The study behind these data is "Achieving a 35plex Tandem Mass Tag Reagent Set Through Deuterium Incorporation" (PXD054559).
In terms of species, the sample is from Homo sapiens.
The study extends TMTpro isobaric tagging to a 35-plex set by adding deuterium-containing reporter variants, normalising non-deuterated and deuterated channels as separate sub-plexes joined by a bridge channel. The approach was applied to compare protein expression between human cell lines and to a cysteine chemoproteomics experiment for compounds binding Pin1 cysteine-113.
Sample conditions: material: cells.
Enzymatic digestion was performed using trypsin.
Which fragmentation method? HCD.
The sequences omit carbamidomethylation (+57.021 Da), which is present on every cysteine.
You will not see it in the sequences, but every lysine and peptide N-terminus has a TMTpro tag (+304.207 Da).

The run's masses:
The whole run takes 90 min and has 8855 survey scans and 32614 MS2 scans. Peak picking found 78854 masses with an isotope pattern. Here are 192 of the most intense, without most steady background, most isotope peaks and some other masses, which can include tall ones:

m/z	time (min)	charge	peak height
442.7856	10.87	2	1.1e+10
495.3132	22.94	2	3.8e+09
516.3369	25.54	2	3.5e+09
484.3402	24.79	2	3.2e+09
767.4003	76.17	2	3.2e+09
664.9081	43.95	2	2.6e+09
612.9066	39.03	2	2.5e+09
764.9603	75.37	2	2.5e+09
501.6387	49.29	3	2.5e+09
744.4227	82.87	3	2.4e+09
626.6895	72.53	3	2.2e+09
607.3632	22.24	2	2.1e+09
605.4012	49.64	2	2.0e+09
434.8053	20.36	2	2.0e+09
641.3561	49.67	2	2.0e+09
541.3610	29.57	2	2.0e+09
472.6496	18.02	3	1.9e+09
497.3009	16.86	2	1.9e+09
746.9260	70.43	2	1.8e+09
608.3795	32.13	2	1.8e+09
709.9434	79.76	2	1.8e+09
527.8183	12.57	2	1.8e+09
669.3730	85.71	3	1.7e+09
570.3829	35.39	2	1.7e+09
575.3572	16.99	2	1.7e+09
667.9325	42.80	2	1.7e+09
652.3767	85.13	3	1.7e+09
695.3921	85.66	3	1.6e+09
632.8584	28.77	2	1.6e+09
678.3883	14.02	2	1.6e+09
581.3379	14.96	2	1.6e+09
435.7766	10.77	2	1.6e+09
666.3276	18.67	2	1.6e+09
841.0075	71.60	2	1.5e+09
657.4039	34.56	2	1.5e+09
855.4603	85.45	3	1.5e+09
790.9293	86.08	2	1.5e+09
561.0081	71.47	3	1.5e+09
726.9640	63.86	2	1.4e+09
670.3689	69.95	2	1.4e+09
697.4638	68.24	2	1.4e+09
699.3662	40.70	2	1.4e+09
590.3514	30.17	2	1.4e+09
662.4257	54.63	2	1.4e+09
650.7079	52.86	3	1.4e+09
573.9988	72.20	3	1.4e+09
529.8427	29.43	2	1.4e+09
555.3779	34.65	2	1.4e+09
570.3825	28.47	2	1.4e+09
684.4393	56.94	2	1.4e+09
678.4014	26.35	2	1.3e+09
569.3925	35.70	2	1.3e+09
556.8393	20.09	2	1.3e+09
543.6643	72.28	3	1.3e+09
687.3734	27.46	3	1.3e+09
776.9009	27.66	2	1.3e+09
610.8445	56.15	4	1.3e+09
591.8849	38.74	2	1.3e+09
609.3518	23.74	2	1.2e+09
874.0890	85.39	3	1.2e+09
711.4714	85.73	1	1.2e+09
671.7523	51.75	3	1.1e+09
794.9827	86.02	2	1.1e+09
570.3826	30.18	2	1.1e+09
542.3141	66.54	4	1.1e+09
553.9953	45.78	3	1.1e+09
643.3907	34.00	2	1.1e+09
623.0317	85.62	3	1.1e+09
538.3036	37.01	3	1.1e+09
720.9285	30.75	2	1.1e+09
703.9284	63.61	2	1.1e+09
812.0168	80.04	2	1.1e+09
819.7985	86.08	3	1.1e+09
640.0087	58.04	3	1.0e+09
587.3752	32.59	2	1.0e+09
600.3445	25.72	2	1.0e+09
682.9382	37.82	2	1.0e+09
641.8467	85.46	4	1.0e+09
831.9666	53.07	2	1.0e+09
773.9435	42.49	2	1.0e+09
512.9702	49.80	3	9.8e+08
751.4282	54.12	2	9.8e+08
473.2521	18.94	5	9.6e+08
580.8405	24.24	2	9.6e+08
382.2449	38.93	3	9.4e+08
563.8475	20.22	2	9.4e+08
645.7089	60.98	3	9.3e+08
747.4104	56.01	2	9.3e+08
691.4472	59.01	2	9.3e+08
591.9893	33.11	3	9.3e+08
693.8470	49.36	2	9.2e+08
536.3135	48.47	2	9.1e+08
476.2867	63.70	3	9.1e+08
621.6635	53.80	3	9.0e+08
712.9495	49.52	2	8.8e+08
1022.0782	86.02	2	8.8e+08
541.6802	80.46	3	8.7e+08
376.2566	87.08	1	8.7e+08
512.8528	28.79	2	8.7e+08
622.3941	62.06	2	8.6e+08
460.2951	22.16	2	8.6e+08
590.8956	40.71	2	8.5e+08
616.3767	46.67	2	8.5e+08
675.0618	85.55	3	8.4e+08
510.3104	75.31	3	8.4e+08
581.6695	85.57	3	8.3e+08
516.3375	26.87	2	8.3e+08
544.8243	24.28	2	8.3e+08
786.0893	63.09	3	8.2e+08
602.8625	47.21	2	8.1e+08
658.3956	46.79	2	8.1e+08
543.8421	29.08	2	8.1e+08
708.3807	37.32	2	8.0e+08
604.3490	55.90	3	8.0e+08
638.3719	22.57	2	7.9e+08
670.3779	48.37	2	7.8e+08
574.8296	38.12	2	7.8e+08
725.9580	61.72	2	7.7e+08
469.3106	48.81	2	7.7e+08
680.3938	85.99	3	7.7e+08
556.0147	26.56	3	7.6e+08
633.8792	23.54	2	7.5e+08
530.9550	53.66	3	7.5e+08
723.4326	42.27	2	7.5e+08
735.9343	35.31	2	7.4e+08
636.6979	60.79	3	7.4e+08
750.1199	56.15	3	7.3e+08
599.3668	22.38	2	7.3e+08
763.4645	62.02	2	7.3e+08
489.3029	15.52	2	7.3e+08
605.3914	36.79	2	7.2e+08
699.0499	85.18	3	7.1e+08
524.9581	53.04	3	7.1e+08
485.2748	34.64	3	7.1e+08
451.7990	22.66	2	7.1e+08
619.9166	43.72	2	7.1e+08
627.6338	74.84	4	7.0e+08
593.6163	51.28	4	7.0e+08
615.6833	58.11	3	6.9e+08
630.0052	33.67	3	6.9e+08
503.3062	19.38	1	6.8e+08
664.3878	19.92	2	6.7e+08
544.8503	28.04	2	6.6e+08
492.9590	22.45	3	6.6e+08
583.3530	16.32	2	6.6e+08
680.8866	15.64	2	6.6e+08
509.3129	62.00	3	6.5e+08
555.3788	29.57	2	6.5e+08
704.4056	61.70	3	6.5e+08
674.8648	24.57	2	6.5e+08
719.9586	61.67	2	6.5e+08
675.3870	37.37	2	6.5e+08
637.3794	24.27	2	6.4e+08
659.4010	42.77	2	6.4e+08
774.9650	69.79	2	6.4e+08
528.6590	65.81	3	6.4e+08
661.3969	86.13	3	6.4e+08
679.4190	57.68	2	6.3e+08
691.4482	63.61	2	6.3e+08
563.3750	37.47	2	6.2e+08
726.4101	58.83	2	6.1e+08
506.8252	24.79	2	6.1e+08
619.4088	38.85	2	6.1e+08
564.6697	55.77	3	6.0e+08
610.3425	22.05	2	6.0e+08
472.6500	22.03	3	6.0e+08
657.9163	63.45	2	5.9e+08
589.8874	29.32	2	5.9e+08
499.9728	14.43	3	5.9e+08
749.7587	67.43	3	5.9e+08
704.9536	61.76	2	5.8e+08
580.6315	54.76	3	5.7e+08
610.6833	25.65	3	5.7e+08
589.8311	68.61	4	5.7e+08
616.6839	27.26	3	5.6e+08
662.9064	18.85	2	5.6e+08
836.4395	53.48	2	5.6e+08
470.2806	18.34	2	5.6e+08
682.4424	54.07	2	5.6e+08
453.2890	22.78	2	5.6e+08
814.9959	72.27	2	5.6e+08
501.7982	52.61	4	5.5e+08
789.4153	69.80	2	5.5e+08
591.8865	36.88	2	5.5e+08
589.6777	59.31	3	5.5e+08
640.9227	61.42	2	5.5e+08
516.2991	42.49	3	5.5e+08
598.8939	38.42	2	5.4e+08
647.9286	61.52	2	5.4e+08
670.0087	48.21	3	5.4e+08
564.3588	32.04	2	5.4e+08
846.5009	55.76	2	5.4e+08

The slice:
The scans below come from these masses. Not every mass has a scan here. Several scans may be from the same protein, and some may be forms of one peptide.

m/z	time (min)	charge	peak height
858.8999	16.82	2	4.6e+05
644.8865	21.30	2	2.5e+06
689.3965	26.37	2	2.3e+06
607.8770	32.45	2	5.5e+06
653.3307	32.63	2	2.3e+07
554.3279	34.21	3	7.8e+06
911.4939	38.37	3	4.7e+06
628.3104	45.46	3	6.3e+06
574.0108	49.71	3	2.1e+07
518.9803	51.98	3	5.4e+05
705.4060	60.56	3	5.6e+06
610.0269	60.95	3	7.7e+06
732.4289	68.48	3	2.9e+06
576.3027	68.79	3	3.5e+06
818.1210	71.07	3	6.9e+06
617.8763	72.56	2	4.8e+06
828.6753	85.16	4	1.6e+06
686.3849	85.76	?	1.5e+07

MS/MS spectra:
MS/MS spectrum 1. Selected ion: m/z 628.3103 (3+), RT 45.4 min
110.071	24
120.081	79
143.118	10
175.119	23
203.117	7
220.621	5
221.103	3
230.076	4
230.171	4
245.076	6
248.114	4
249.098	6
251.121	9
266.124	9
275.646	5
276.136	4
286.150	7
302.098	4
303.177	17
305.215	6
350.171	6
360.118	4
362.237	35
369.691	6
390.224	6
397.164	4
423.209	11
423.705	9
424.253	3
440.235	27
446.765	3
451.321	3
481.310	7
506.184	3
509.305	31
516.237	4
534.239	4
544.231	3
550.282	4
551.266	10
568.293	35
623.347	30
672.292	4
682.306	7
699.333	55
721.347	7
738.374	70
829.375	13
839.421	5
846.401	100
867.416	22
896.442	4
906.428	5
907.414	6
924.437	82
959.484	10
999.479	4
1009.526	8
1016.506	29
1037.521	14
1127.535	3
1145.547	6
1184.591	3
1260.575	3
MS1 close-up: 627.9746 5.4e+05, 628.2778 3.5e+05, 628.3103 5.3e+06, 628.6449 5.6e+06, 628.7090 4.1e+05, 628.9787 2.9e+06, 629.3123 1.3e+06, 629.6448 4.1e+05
Assigned peaks:
| m/z | ion |
|---|---|
| 175.12 | y1+ +R |
| 303.18 | y2+ +Q |
| 440.24 | y3+ +H |
| 220.62 | y3++ |
| 568.29 | y4+ +Q |
| 699.33 | y5+ +M |
| 350.17 | y5++ |
| 846.40 | y6+ +F |
| 423.71 | y6++ |
| 959.48 | y7+ +I |
| 1016.51 | y8+ +G |
| 1145.55 | y9+ +E |
| 1260.58 | y10+ +D |
| 362.24 | b1+ +G |
| 509.31 | b2+ +F |
| 623.35 | b3+ +N |
| 738.37 | b4+ +D |
| 867.42 | b5+ +E |
| 924.44 | b6+ +G |
| 1037.52 | b7+ +I |
| 1184.59 | b8+ +F |
| 286.15 | y2-NH3+ |
| 423.21 | y3-NH3+ |
| 550.28 | y4-H2O+ |
| 551.27 | y4-NH3+ |
| 276.14 | y4-NH3++ |
| 682.31 | y5-NH3+ |
| 829.38 | y6-NH3+ |
| 999.48 | y8-NH3+ |
| 1127.54 | y9-H2O+ |
| 721.35 | b4-NH3+ |
| 906.43 | b6-H2O+ |
| 907.41 | b6-NH3+ |
| 481.31 | a2+ |
| 839.42 | a5+ |
| 896.44 | a6+ |
| 1009.53 | a7+ |
| 230.08 | ND internal |
| 245.08 | DE internal |
| 266.12 | QH internal |
| 302.10 | DEG internal |
| 397.16 | MQH internal |
| 506.18 | FNDE internal |
| 544.23 | FMQH internal |
| 110.07 | immonium H |
| 120.08 | immonium F |
| 305.22 | cleaved tag |
Peptide call: GFNDEGIFMQHQR
Probability correct: 0.99
Source protein: Zinc finger protein 629 (ZNF629, Q9UEG4)

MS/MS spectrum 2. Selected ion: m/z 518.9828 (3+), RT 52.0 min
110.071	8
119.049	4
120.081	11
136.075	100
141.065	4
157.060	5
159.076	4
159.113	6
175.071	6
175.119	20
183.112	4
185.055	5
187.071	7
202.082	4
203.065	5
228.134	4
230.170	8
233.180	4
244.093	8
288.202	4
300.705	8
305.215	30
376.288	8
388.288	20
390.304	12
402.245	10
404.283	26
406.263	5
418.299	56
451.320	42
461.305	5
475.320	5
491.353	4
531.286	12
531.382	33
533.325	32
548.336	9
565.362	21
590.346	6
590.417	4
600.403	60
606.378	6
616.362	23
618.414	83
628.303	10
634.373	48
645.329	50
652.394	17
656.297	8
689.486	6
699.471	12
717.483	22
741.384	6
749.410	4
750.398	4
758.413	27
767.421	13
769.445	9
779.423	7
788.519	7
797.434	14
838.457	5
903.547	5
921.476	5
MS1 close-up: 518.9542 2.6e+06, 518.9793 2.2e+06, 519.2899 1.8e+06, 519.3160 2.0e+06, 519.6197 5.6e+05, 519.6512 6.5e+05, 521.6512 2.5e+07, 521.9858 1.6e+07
Assigned peaks:
| m/z | ion |
|---|---|
| 451.32 | y1+ +K |
| 565.36 | y2+ +N |
| 652.39 | y3+ +S |
| 767.42 | y4+ +D |
| 838.46 | y5+ +A |
| 418.30 | b1+ +I |
| 531.38 | b2+ +L |
| 618.41 | b3+ +S |
| 717.48 | b4+ +V |
| 788.52 | b5+ +A |
| 903.55 | b6+ +D |
| 548.34 | y2-NH3+ |
| 749.41 | y4-H2O+ |
| 750.40 | y4-NH3+ |
| 600.40 | b3-H2O+ |
| 699.47 | b4-H2O+ |
| 390.30 | a1+ |
| 590.42 | a3+ |
| 689.49 | a4+ |
| 159.08 | AD-CO internal |
| 175.07 | DS-CO internal |
| 185.06 | DS-H2O internal |
| 187.07 | AD internal |
| 202.08 | SN internal |
| 203.07 | DS internal |
| 305.22 | cleaved tag |
Peptide call: ILSVADSNK
Probability correct: 0.99
Source protein: Plastin-1 (PLS1, Q14651)

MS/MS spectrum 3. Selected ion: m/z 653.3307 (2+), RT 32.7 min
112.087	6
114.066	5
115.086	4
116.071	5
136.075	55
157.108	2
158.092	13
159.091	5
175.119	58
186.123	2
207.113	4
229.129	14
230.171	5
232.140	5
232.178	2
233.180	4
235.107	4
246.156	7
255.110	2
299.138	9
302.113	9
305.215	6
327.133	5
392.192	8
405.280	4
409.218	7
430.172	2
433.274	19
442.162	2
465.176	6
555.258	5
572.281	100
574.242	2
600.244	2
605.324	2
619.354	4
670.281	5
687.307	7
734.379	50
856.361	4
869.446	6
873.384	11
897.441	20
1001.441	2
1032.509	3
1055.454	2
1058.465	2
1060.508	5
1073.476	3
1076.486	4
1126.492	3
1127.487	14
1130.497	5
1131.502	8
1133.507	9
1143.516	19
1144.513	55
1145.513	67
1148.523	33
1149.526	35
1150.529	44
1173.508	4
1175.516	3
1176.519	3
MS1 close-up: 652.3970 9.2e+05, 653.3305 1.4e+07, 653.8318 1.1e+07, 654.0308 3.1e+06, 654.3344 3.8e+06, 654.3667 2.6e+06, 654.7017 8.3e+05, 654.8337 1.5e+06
Assigned peaks:
| m/z | ion |
|---|---|
| 175.12 | y1+ +R |
| 246.16 | y2+ +A |
| 409.22 | y3+ +Y |
| 572.28 | y4+ +Y |
| 687.31 | y5+ +D |
| 873.38 | y6+ +W |
| 433.27 | b1+ +Q |
| 619.35 | b2+ +W |
| 734.38 | b3+ +D |
| 897.44 | b4+ +Y |
| 1060.51 | b5+ +Y |
| 157.11 | y1-H2O+ |
| 158.09 | y1-NH3+ |
| 229.13 | y2-NH3+ |
| 392.19 | y3-NH3+ |
| 555.26 | y4-NH3+ |
| 670.28 | y5-NH3+ |
| 856.36 | y6-NH3+ |
| 405.28 | a1+ |
| 869.45 | a4+ |
| 1032.51 | a5+ |
| 207.11 | YA-CO internal |
| 235.11 | YA internal |
| 299.14 | YY-CO internal |
| 302.11 | WD internal |
| 327.13 | YY internal |
| 442.16 | DYY internal |
| 465.18 | WDY internal |
| 112.09 | immonium R-NH3 |
| 136.08 | immonium Y |
| 159.09 | immonium W |
| 305.22 | cleaved tag |
Peptide call: QWDYYAR
Probability correct: 0.99
Source protein: Pre-mRNA 3'-end-processing factor FIP1 (FIP1L1, Q6UN15)

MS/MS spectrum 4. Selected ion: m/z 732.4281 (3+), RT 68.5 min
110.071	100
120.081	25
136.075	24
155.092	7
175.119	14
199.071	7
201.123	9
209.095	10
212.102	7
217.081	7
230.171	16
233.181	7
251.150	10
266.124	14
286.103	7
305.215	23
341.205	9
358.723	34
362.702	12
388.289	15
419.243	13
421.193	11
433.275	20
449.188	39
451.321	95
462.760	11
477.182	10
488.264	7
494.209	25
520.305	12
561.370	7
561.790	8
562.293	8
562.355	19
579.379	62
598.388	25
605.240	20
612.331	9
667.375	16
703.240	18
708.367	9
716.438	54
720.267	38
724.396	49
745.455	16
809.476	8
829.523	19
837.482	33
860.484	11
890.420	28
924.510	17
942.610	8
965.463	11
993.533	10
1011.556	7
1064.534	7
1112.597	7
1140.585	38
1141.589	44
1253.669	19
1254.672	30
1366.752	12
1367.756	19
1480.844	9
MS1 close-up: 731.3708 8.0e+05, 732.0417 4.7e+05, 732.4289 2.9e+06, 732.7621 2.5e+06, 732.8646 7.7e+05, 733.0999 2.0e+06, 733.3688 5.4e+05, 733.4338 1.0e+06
Assigned peaks:
| m/z | ion |
|---|---|
| 451.32 | y1+ +K |
| 579.38 | y2+ +Q |
| 716.44 | y3+ +H |
| 358.72 | y3++ |
| 829.52 | y4+ +L |
| 942.61 | y5+ +L |
| 433.28 | b1+ +Q |
| 520.31 | b2+ +S |
| 667.38 | b3+ +F |
| 724.40 | b4+ +G |
| 837.48 | b5+ +L |
| 924.51 | b6+ +S |
| 1140.59 | b8+ +SE |
| 1253.67 | b9+ +L |
| 1366.75 | b10+ +L |
| 561.37 | y2-H2O+ |
| 562.36 | y2-NH3+ |
| 993.53 | b7-H2O+ |
| 1112.60 | a8+ |
| 199.07 | SE-H2O internal |
| 201.12 | LS internal |
| 217.08 | SE internal |
| 251.15 | LH internal |
| 266.12 | HQ internal |
| 110.07 | immonium H |
| 120.08 | immonium F |
| 305.22 | cleaved tag |
| 1141.59 | b8+ M+1 |
| 1254.67 | b9+ M+1 |
| 1367.76 | b10+ M+1 |
Peptide call: QSFGLSSELLLHQK
Probability correct: 0.99
Source protein: Zinc finger protein 629 (ZNF629, Q9UEG4)

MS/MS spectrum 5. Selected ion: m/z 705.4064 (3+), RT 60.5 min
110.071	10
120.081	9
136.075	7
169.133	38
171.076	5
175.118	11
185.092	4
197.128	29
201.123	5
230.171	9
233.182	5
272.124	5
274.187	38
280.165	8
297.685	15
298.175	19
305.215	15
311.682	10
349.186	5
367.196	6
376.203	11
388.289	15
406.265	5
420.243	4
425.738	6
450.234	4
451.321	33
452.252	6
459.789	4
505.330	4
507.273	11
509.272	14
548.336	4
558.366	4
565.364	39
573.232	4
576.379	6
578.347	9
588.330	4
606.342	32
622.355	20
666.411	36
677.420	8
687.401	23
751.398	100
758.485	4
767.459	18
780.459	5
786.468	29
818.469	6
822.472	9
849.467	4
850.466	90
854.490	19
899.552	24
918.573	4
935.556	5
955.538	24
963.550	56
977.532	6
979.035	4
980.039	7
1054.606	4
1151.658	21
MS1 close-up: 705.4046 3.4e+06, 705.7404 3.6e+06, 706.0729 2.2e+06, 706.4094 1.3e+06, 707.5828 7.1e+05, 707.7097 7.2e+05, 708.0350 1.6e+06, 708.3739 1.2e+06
Assigned peaks:
| m/z | ion |
|---|---|
| 451.32 | y1+ +K |
| 565.36 | y2+ +N |
| 666.41 | y3+ +T |
| 767.46 | y4+ +T |
| 854.49 | y5+ +S |
| 955.54 | y6+ +T |
| 1054.61 | y7+ +V |
| 1151.66 | y8+ +P |
| 452.25 | b1+ +M(ox) |
| 509.27 | b2+ +G |
| 622.36 | b3+ +L |
| 751.40 | b4+ +E |
| 850.47 | b5+ +V |
| 963.55 | b6+ +I |
| 548.34 | y2-NH3+ |
| 687.40 | b4-CH4SO+ |
| 786.47 | b5-CH4SO+ |
| 899.55 | b6-CH4SO+ |
| 822.47 | a5+ |
| 935.56 | a6+ |
| 169.13 | PV-CO internal |
| 197.13 | PV internal |
| 201.12 | VT internal |
| 280.17 | PVT-H2O internal |
| 298.18 | PVT internal |
| 305.22 | cleaved tag |
Peptide call: M(ox)GLEVIPVTSTTNK
Probability correct: 0.99
Source protein: Pre-mRNA 3'-end-processing factor FIP1 (FIP1L1, Q6UN15)

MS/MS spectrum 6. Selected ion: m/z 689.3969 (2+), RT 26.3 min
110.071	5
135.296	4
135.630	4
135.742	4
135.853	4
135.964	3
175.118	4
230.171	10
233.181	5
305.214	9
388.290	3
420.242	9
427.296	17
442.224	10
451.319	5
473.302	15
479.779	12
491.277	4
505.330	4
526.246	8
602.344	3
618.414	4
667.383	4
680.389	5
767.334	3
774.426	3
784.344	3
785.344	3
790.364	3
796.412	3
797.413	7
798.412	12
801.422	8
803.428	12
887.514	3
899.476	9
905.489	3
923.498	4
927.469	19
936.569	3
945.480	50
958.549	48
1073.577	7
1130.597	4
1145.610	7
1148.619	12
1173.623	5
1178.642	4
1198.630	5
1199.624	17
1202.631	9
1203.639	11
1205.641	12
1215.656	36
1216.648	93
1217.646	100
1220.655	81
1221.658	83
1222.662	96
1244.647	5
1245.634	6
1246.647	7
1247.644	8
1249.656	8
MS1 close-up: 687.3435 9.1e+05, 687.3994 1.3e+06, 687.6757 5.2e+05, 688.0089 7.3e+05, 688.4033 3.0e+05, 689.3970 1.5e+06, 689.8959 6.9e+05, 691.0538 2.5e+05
Assigned peaks:
| m/z | ion |
|---|---|
| 451.32 | y1+ +K |
| 602.34 | y2+ +E(na) |
| 774.43 | y4+ +TA |
| 887.51 | y5+ +L |
| 958.55 | y6+ +A |
| 479.78 | y6++ |
| 420.24 | b1+ +D |
| 491.28 | b2+ +A |
| 927.47 | b6+ |
| 899.48 | a6+ |
| 680.39 | p-H2O++ |
| 305.21 | cleaved tag |
Peptide call: DALTAEK and a sodium ion in place of a proton (+21.982 Da), position not fixed by the fragments
Probability correct: 0.40
Source protein: Calcyclin-binding protein (CACYBP, Q9HB71), if the peptide is right

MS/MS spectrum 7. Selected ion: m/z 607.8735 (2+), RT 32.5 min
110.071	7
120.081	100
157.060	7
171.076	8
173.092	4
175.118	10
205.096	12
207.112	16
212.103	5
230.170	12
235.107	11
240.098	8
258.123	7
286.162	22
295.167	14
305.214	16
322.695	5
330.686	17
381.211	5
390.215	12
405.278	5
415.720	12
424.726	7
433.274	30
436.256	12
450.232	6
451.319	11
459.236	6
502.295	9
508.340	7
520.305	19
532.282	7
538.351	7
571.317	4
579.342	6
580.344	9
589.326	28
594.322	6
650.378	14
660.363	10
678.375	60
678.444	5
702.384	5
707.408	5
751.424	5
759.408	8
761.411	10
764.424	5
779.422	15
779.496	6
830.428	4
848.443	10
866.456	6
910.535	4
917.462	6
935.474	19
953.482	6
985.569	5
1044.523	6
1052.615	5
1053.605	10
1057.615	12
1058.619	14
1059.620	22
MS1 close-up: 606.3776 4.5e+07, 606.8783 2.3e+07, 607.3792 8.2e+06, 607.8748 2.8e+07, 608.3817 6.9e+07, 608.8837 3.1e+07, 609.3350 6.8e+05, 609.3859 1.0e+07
Assigned peaks: no assignments
Peptide call: unassigned

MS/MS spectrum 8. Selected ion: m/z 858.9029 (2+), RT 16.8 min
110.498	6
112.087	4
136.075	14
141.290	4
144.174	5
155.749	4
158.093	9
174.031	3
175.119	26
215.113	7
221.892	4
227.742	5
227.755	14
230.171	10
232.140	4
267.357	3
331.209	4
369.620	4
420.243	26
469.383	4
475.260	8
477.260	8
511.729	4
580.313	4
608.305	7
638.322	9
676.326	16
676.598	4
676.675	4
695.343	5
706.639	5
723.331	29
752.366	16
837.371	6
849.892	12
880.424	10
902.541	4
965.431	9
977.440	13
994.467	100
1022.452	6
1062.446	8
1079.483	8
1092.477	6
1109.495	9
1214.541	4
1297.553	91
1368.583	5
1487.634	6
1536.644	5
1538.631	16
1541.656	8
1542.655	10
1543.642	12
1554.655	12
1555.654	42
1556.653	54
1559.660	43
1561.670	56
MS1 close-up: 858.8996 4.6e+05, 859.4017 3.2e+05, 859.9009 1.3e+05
Assigned peaks:
| m/z | ion |
|---|---|
| 175.12 | y1+ +R |
| 232.14 | y2+ +G |
| 331.21 | y3+ +V |
| 475.26 | y5+ +GS |
| 638.32 | y6+ +Y |
| 695.34 | y7+ +G |
| 752.37 | y8+ +G |
| 880.42 | y9+ +Q |
| 994.47 | y10+ +N |
| 1109.50 | y11+ +D |
| 1297.55 | y13+ +GM |
| 420.24 | b1+ +D |
| 477.26 | b2+ +G |
| 608.31 | b3+ +M |
| 723.33 | b4+ +D |
| 837.37 | b5+ +N |
| 965.43 | b6+ +Q |
| 1022.45 | b7+ +G |
| 1079.48 | b8+ +G |
| 158.09 | y1-NH3+ |
| 215.11 | y2-NH3+ |
| 977.44 | y10-NH3+ |
| 1092.48 | y11-NH3+ |
| 1062.45 | b8-NH3+ |
| 1368.58 | b11-H2O+ |
| 580.31 | a3+ |
| 849.89 | p-H2O++ |
| 112.09 | immonium R-NH3 |
| 136.08 | immonium Y |
Peptide call: DGMDNQGGYGSVGR
Probability correct: 0.99
Source protein: Heterogeneous nuclear ribonucleoprotein H3 (HNRNPH3, P31942)

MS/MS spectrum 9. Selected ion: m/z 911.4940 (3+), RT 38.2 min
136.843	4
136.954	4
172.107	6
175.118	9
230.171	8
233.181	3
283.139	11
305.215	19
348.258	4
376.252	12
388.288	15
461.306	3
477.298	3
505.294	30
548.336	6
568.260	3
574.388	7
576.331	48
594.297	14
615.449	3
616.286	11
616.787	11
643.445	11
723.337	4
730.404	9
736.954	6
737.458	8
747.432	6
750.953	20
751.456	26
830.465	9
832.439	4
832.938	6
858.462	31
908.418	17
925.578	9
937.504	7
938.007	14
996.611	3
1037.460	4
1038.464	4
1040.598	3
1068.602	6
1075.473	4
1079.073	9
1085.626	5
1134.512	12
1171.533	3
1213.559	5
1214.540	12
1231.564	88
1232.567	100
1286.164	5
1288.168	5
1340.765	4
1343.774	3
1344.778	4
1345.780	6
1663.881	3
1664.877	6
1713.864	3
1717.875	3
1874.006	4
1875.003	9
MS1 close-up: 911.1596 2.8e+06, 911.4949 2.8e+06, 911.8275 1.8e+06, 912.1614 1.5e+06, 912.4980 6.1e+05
Assigned peaks:
| m/z | ion |
|---|---|
| 175.12 | y1+ +R |
| 594.30 | y5+ |
| 723.34 | y6+ +E |
| 908.42 | y8+ +GQ |
| 1037.46 | y9+ +E |
| 1134.51 | y10+ +P |
| 1231.56 | y11+ +P |
| 616.29 | y11++ |
| 1663.88 | y12+ +K |
| 832.44 | y12++ |
| 1874.01 | y14+ +PL |
| 937.50 | y14++ |
| 376.25 | b1+ +A |
| 505.29 | b2+ +E |
| 576.33 | b3+ +A |
| 730.40 | b5+ +PG |
| 858.46 | b6+ +Q |
| 1068.60 | b8+ +PL |
| 750.95 | b9++ +K |
| 1213.56 | y11-H2O+ |
| 1214.54 | y11-NH3+ |
| 348.26 | a1+ |
| 477.30 | a2+ |
| 548.34 | a3+ |
| 830.47 | a6+ |
| 1040.60 | a8+ |
| 283.14 | PGQ internal |
| 643.45 | PLK internal |
| 925.58 | PGQPLK internal |
| 305.22 | cleaved tag |
| 616.79 | y11++ M+1 |
| 751.46 | b9++ M+1 |
| 832.94 | y12++ M+1 |
| 938.01 | y14++ M+1 |
| 1038.46 | y9+ M+1 |
| 1232.57 | y11+ M+1 |
| 1664.88 | y12+ M+1 |
| 1875.00 | y14+ M+1 |
Peptide call: AEAPGQPLKPPEGQEGFSQR at M+1
Probability correct: 0.90
Source protein: Zinc finger protein 629 (ZNF629, Q9UEG4)

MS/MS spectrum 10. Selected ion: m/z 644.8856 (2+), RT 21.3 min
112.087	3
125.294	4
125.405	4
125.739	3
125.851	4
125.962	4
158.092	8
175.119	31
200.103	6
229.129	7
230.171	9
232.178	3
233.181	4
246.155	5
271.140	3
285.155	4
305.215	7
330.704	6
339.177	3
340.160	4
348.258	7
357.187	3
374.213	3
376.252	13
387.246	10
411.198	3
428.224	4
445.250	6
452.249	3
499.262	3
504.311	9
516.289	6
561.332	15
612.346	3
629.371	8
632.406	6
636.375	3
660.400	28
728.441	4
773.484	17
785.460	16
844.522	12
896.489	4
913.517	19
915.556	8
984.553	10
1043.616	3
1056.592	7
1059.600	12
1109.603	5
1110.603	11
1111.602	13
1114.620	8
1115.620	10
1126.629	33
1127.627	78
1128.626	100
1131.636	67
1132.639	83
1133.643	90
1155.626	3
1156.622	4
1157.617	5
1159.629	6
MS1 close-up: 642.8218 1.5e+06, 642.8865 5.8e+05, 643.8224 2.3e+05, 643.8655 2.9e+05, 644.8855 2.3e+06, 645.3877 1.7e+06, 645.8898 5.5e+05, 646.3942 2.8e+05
Assigned peaks:
| m/z | ion |
|---|---|
| 175.12 | y1+ +R |
| 246.16 | y2+ +A |
| 374.21 | y3+ +Q |
| 445.25 | y4+ +A |
| 516.29 | y5+ +A |
| 629.37 | y6+ +L |
| 728.44 | y7+ +V |
| 785.46 | y8+ +G |
| 913.52 | y9+ +Q |
| 376.25 | b1+ +A |
| 504.31 | b2+ +Q |
| 561.33 | b3+ +G |
| 660.40 | b4+ +V |
| 773.48 | b5+ +L |
| 844.52 | b6+ +A |
| 915.56 | b7+ +A |
| 1043.62 | b8+ +Q |
| 158.09 | y1-NH3+ |
| 229.13 | y2-NH3+ |
| 357.19 | y3-NH3+ |
| 428.22 | y4-NH3+ |
| 499.26 | y5-NH3+ |
| 612.35 | y6-NH3+ |
| 896.49 | y9-NH3+ |
| 348.26 | a1+ |
| 632.41 | a4+ |
| 636.38 | p-NH3++ |
| 271.14 | AAQ internal |
| 285.16 | QGV internal |
| 112.09 | immonium R-NH3 |
| 305.22 | cleaved tag |
Peptide call: AQGVLAAQAR
Probability correct: 0.99
Source protein: Laminin subunit beta-2 (LAMB2, P55268)

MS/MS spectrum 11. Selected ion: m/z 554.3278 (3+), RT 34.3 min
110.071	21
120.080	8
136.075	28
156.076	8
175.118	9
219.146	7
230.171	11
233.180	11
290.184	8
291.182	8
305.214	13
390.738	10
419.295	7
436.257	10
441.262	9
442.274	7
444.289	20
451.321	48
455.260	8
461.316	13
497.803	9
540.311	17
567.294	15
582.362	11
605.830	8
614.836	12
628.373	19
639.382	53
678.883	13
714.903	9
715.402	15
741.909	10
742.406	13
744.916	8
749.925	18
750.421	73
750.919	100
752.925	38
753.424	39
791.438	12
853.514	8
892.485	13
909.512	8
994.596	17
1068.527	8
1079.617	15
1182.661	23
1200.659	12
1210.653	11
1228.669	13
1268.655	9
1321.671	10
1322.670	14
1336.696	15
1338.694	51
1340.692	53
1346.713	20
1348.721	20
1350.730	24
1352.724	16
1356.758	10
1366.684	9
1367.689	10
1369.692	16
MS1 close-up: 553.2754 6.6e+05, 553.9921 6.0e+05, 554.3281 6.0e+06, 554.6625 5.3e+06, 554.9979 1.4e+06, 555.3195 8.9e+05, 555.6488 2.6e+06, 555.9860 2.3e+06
Assigned peaks:
| m/z | ion |
|---|---|
| 451.32 | y1+ +K |
| 582.36 | y2+ +M |
| 639.38 | y3+ +G |
| 853.51 | y5+ +TL |
| 1200.66 | y8+ +PSY |
| 461.32 | b1+ +R |
| 909.51 | b5+ |
| 455.26 | b5++ |
| 1079.62 | b7+ +LG |
| 540.31 | b7++ |
| 1210.65 | b8+ +M |
| 605.83 | b8++ |
| 1182.66 | y8-H2O+ |
| 628.37 | b3-NH3+ |
| 791.44 | b4-NH3+ |
| 892.49 | b5-NH3+ |
| 136.08 | immonium Y |
| 305.21 | cleaved tag |
Peptide call: RPSYTLGMK
Probability correct: 0.99
Source protein: Signal-induced proliferation-associated 1-like protein 1 (SIPA1L1, O43166)

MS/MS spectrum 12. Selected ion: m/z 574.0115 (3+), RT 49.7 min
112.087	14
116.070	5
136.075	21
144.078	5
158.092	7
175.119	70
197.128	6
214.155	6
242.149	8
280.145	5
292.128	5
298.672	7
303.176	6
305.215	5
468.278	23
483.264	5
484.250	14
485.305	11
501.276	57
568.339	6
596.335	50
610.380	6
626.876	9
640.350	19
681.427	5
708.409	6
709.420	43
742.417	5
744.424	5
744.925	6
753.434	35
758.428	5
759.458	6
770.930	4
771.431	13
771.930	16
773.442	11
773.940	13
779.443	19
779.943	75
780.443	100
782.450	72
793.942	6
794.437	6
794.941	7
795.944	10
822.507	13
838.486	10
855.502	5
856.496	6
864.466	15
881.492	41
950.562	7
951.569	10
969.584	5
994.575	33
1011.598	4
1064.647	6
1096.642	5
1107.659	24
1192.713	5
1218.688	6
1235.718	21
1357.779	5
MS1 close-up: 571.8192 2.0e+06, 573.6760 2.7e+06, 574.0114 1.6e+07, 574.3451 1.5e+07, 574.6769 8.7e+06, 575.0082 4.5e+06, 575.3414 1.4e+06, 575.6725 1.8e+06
Assigned peaks:
| m/z | ion |
|---|---|
| 175.12 | y1+ +R |
| 303.18 | y2+ +Q |
| 501.28 | y4+ +PT |
| 1011.60 | y8+ |
| 626.88 | y10++ +QL |
| 468.28 | b1+ +Y |
| 596.34 | b2+ +Q |
| 709.42 | b3+ +L |
| 822.51 | b4+ +L |
| 950.56 | b5+ +Q |
| 610.38 | b7++ +LR |
| 158.09 | y1-NH3+ |
| 483.26 | y4-H2O+ |
| 484.25 | y4-NH3+ |
| 640.35 | y5-NH3+ |
| 753.43 | y6-NH3+ |
| 881.49 | y7-NH3+ |
| 994.58 | y8-NH3+ |
| 1107.66 | y9-NH3+ |
| 1235.72 | y10-NH3+ |
| 681.43 | a3+ |
| 568.34 | p-NH3+++ |
| 214.16 | QL-CO internal |
| 242.15 | QL internal |
| 112.09 | immonium R-NH3 |
| 136.08 | immonium Y |
| 305.22 | cleaved tag |
Peptide call: YQLLQLRPTQR
Probability correct: 0.99
Source protein: N-alpha-acetyltransferase 16, NatA auxiliary subunit (NAA16, Q6N069)

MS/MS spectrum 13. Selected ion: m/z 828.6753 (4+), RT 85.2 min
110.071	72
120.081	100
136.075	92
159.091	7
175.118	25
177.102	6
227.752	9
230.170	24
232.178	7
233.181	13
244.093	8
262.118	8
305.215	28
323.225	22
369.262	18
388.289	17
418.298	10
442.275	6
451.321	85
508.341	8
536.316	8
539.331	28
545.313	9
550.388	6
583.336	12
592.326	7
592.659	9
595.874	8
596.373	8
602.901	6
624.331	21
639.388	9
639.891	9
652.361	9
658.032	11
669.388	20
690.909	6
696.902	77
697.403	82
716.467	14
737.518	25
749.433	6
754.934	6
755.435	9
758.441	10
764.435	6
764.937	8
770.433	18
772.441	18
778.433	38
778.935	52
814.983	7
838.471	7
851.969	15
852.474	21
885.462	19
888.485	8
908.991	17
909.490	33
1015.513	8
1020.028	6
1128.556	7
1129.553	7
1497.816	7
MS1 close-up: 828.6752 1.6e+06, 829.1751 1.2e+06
Assigned peaks:
| m/z | ion |
|---|---|
| 451.32 | y1+ +K |
| 669.39 | y2+ +W(diox) |
| 770.43 | y3+ +T |
| 885.46 | y4+ +D |
| 1128.56 | y6+ +NE |
| 737.52 | b1+ +K |
| 369.26 | b1++ |
| 539.33 | b5++ |
| 595.87 | b6++ +L |
| 639.39 | b7++ +S |
| 696.90 | b8++ +D |
| 778.43 | b9++ +Y |
| 851.97 | b10++ +F |
| 908.99 | b11++ +N |
| 652.36 | y2-NH3+ |
| 244.09 | NE internal |
| 262.12 | FN internal |
| 120.08 | immonium F |
| 136.08 | immonium Y |
| 159.09 | immonium W |
| 305.22 | cleaved tag |
| 596.37 | b6++ M+1 |
| 639.89 | b7++ M+1 |
| 697.40 | b8++ M+1 |
| 778.94 | b9++ M+1 |
| 852.47 | b10++ M+1 |
| 909.49 | b11++ M+1 |
| 1129.55 | y6+ M+1 |
Peptide call: KPGADLSDYFNYGFNEDTW(diox)K
Probability correct: 0.90
Source protein: Pre-mRNA 3'-end-processing factor FIP1 (FIP1L1, Q6UN15)

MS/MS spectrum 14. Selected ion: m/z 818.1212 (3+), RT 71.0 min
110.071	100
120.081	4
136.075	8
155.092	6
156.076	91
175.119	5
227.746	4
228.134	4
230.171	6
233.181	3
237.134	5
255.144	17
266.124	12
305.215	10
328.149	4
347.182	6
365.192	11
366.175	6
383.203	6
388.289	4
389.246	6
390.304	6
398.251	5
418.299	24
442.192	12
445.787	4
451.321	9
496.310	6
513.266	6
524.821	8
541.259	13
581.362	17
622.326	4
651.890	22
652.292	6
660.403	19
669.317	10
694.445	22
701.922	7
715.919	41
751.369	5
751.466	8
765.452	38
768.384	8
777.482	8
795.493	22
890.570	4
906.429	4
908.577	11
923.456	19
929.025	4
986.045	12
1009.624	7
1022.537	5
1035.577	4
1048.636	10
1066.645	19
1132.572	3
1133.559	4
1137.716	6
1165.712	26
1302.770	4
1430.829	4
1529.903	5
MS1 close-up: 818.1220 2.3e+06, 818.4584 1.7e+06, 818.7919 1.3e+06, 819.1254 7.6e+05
Assigned peaks:
| m/z | ion |
|---|---|
| 156.08 | y1+ +H |
| 255.14 | y2+ +V |
| 383.20 | y3+ +Q |
| 923.46 | y8+ |
| 418.30 | b1+ +I |
| 581.36 | b2+ +Y |
| 694.45 | b3+ +I |
| 795.49 | b4+ +T |
| 908.58 | b5+ +L |
| 1009.62 | b6+ +T |
| 1066.65 | b7+ +G |
| 1165.71 | b8+ +V |
| 1302.77 | b9+ +H |
| 651.89 | b9++ |
| 1430.83 | b10+ +Q |
| 715.92 | b10++ |
| 1529.90 | b11+ +V |
| 765.45 | b11++ |
| 929.03 | b14++ +PTE |
| 986.05 | b15++ +N |
| 1035.58 | b16++ +V |
| 237.13 | y2-H2O+ |
| 365.19 | y3-H2O+ |
| 366.18 | y3-NH3+ |
| 906.43 | y8-NH3+ |
| 1132.57 | y10-H2O+ |
| 1133.56 | y10-NH3+ |
| 777.48 | b4-H2O+ |
| 890.57 | b5-H2O+ |
| 1048.64 | b7-H2O+ |
| 390.30 | a1+ |
| 1137.72 | a8+ |
| 228.13 | QV internal |
| 266.12 | HQ internal |
| 328.15 | PTE internal |
| 442.19 | PTEN internal |
| 541.26 | PTENV internal |
| 669.32 | PTENVQ internal |
| 110.07 | immonium H |
| 136.08 | immonium Y |
| 305.22 | cleaved tag |
Peptide call: IYITLTGVHQVPTENVQVH
Probability correct: 0.99
Source protein: Calcyclin-binding protein (CACYBP, Q9HB71)

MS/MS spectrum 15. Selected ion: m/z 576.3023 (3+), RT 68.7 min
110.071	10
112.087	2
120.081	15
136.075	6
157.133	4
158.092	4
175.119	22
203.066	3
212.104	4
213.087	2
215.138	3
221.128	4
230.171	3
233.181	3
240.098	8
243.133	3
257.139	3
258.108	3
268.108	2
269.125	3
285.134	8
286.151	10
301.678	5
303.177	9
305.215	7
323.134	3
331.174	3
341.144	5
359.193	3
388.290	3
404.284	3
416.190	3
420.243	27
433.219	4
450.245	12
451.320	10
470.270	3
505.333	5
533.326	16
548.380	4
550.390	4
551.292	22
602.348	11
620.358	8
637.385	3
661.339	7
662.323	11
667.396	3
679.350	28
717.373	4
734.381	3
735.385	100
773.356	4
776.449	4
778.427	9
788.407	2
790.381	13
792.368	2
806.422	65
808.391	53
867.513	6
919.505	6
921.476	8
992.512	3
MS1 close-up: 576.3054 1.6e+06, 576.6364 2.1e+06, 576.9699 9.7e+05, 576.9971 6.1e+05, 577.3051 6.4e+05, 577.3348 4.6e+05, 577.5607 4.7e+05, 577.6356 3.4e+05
Assigned peaks:
| m/z | ion |
|---|---|
| 175.12 | y1+ +R |
| 303.18 | y2+ +Q |
| 450.25 | y3+ +F |
| 551.29 | y4+ +T |
| 679.35 | y5+ +Q |
| 808.39 | y6+ +E |
| 921.48 | y7+ +I |
| 992.51 | y8+ +A |
| 420.24 | b1+ +D |
| 533.33 | b2+ +L |
| 620.36 | b3+ +S |
| 735.39 | b4+ +D |
| 806.42 | b5+ +A |
| 919.51 | b6+ +I |
| 158.09 | y1-NH3+ |
| 286.15 | y2-NH3+ |
| 433.22 | y3-NH3+ |
| 661.34 | y5-H2O+ |
| 662.32 | y5-NH3+ |
| 331.17 | y5-H2O++ |
| 790.38 | y6-H2O+ |
| 602.35 | b3-H2O+ |
| 717.37 | b4-H2O+ |
| 788.41 | b5-H2O+ |
| 505.33 | a2+ |
| 778.43 | a5+ |
| 203.07 | SD internal |
| 215.14 | IE-CO internal |
| 240.10 | EQ-H2O internal |
| 243.13 | IE internal |
| 258.11 | EQ internal |
| 112.09 | immonium R-NH3 |
| 120.08 | immonium F |
| 305.22 | cleaved tag |
Peptide call: DLSDAIEQTFQR
Probability correct: 0.99
Source protein: Cell division cycle-associated protein 2 (CDCA2, Q69YH5)

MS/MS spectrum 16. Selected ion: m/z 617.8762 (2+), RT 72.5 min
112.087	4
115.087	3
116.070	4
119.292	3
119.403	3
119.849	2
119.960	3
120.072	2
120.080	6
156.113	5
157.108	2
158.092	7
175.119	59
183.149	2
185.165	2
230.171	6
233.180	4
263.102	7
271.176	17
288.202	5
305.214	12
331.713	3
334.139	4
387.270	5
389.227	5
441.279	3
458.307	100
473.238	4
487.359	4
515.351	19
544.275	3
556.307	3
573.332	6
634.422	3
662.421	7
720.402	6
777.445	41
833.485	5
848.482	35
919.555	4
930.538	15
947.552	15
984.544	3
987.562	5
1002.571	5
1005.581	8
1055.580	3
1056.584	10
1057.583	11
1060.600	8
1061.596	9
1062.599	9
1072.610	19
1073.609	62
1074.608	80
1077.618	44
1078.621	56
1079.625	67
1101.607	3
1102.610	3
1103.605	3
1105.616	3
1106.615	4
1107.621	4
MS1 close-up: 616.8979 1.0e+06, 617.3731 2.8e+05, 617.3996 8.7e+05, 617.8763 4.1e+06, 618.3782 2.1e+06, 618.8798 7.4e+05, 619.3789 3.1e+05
Assigned peaks:
| m/z | ion |
|---|---|
| 175.12 | y1+ +R |
| 288.20 | y2+ +I |
| 387.27 | y3+ +V |
| 458.31 | y4+ +A |
| 573.33 | y5+ +D |
| 720.40 | y6+ +F |
| 833.49 | y7+ +L |
| 515.35 | b2+ +PL |
| 662.42 | b3+ +F |
| 777.45 | b4+ +D |
| 848.48 | b5+ +A |
| 947.55 | b6+ +V |
| 157.11 | y1-H2O+ |
| 158.09 | y1-NH3+ |
| 271.18 | y2-NH3+ |
| 441.28 | y4-NH3+ |
| 556.31 | y5-NH3+ |
| 487.36 | a2+ |
| 634.42 | a3+ |
| 919.56 | a6+ |
| 334.14 | FDA internal |
| 112.09 | immonium R-NH3 |
| 120.08 | immonium F |
| 305.21 | cleaved tag |
Peptide call: PLFDAVIR
Probability correct: 0.99
Source protein: Protein timeless homolog (TIMELESS, Q9UNS1)

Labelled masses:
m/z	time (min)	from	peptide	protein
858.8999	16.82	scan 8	DGMDNQGGYGSVGR	HNRNPH3
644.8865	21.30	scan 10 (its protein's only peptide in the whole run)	AQGVLAAQAR	LAMB2 (rests on one peptide)
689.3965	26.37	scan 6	DALTAEK with a sodium ion in place of a proton (+21.982 Da) (unlocalised) (only a guess)	CACYBP, if the peptide is right
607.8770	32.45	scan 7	unknown	-
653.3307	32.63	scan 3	QWDYYAR	FIP1L1
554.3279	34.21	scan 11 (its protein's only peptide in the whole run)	RPSYTLGMK	SIPA1L1 (rests on one peptide)
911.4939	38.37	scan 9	AEAPGQPLKPPEGQEGFSQR at M+1	ZNF629
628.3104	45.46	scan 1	GFNDEGIFMQHQR	ZNF629
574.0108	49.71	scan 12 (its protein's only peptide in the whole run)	YQLLQLRPTQR	NAA16 (rests on one peptide)
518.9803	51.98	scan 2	ILSVADSNK	PLS1
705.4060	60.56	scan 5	M(ox)GLEVIPVTSTTNK	FIP1L1
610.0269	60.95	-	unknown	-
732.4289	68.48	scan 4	QSFGLSSELLLHQK	ZNF629
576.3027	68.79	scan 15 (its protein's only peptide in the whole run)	DLSDAIEQTFQR	CDCA2 (rests on one peptide)
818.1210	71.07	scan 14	IYITLTGVHQVPTENVQVH	CACYBP
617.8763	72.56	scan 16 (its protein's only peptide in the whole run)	PLFDAVIR	TIMELESS (rests on one peptide)
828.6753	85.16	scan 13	KPGADLSDYFNYGFNEDTW(diox)K	FIP1L1
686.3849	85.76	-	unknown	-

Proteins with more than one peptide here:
- Scans 1, 4 and 9: 3 peptides of Zinc finger protein 629 (ZNF629, Q9UEG4). These scans cover residues 577-589, 634-653 and 721-734 of its 869 residues.
- Scans 3, 5 and 13: 3 peptides of Pre-mRNA 3'-end-processing factor FIP1 (FIP1L1, Q6UN15). These scans cover residues 167-186, 197-210 and 450-456 of its 594 residues.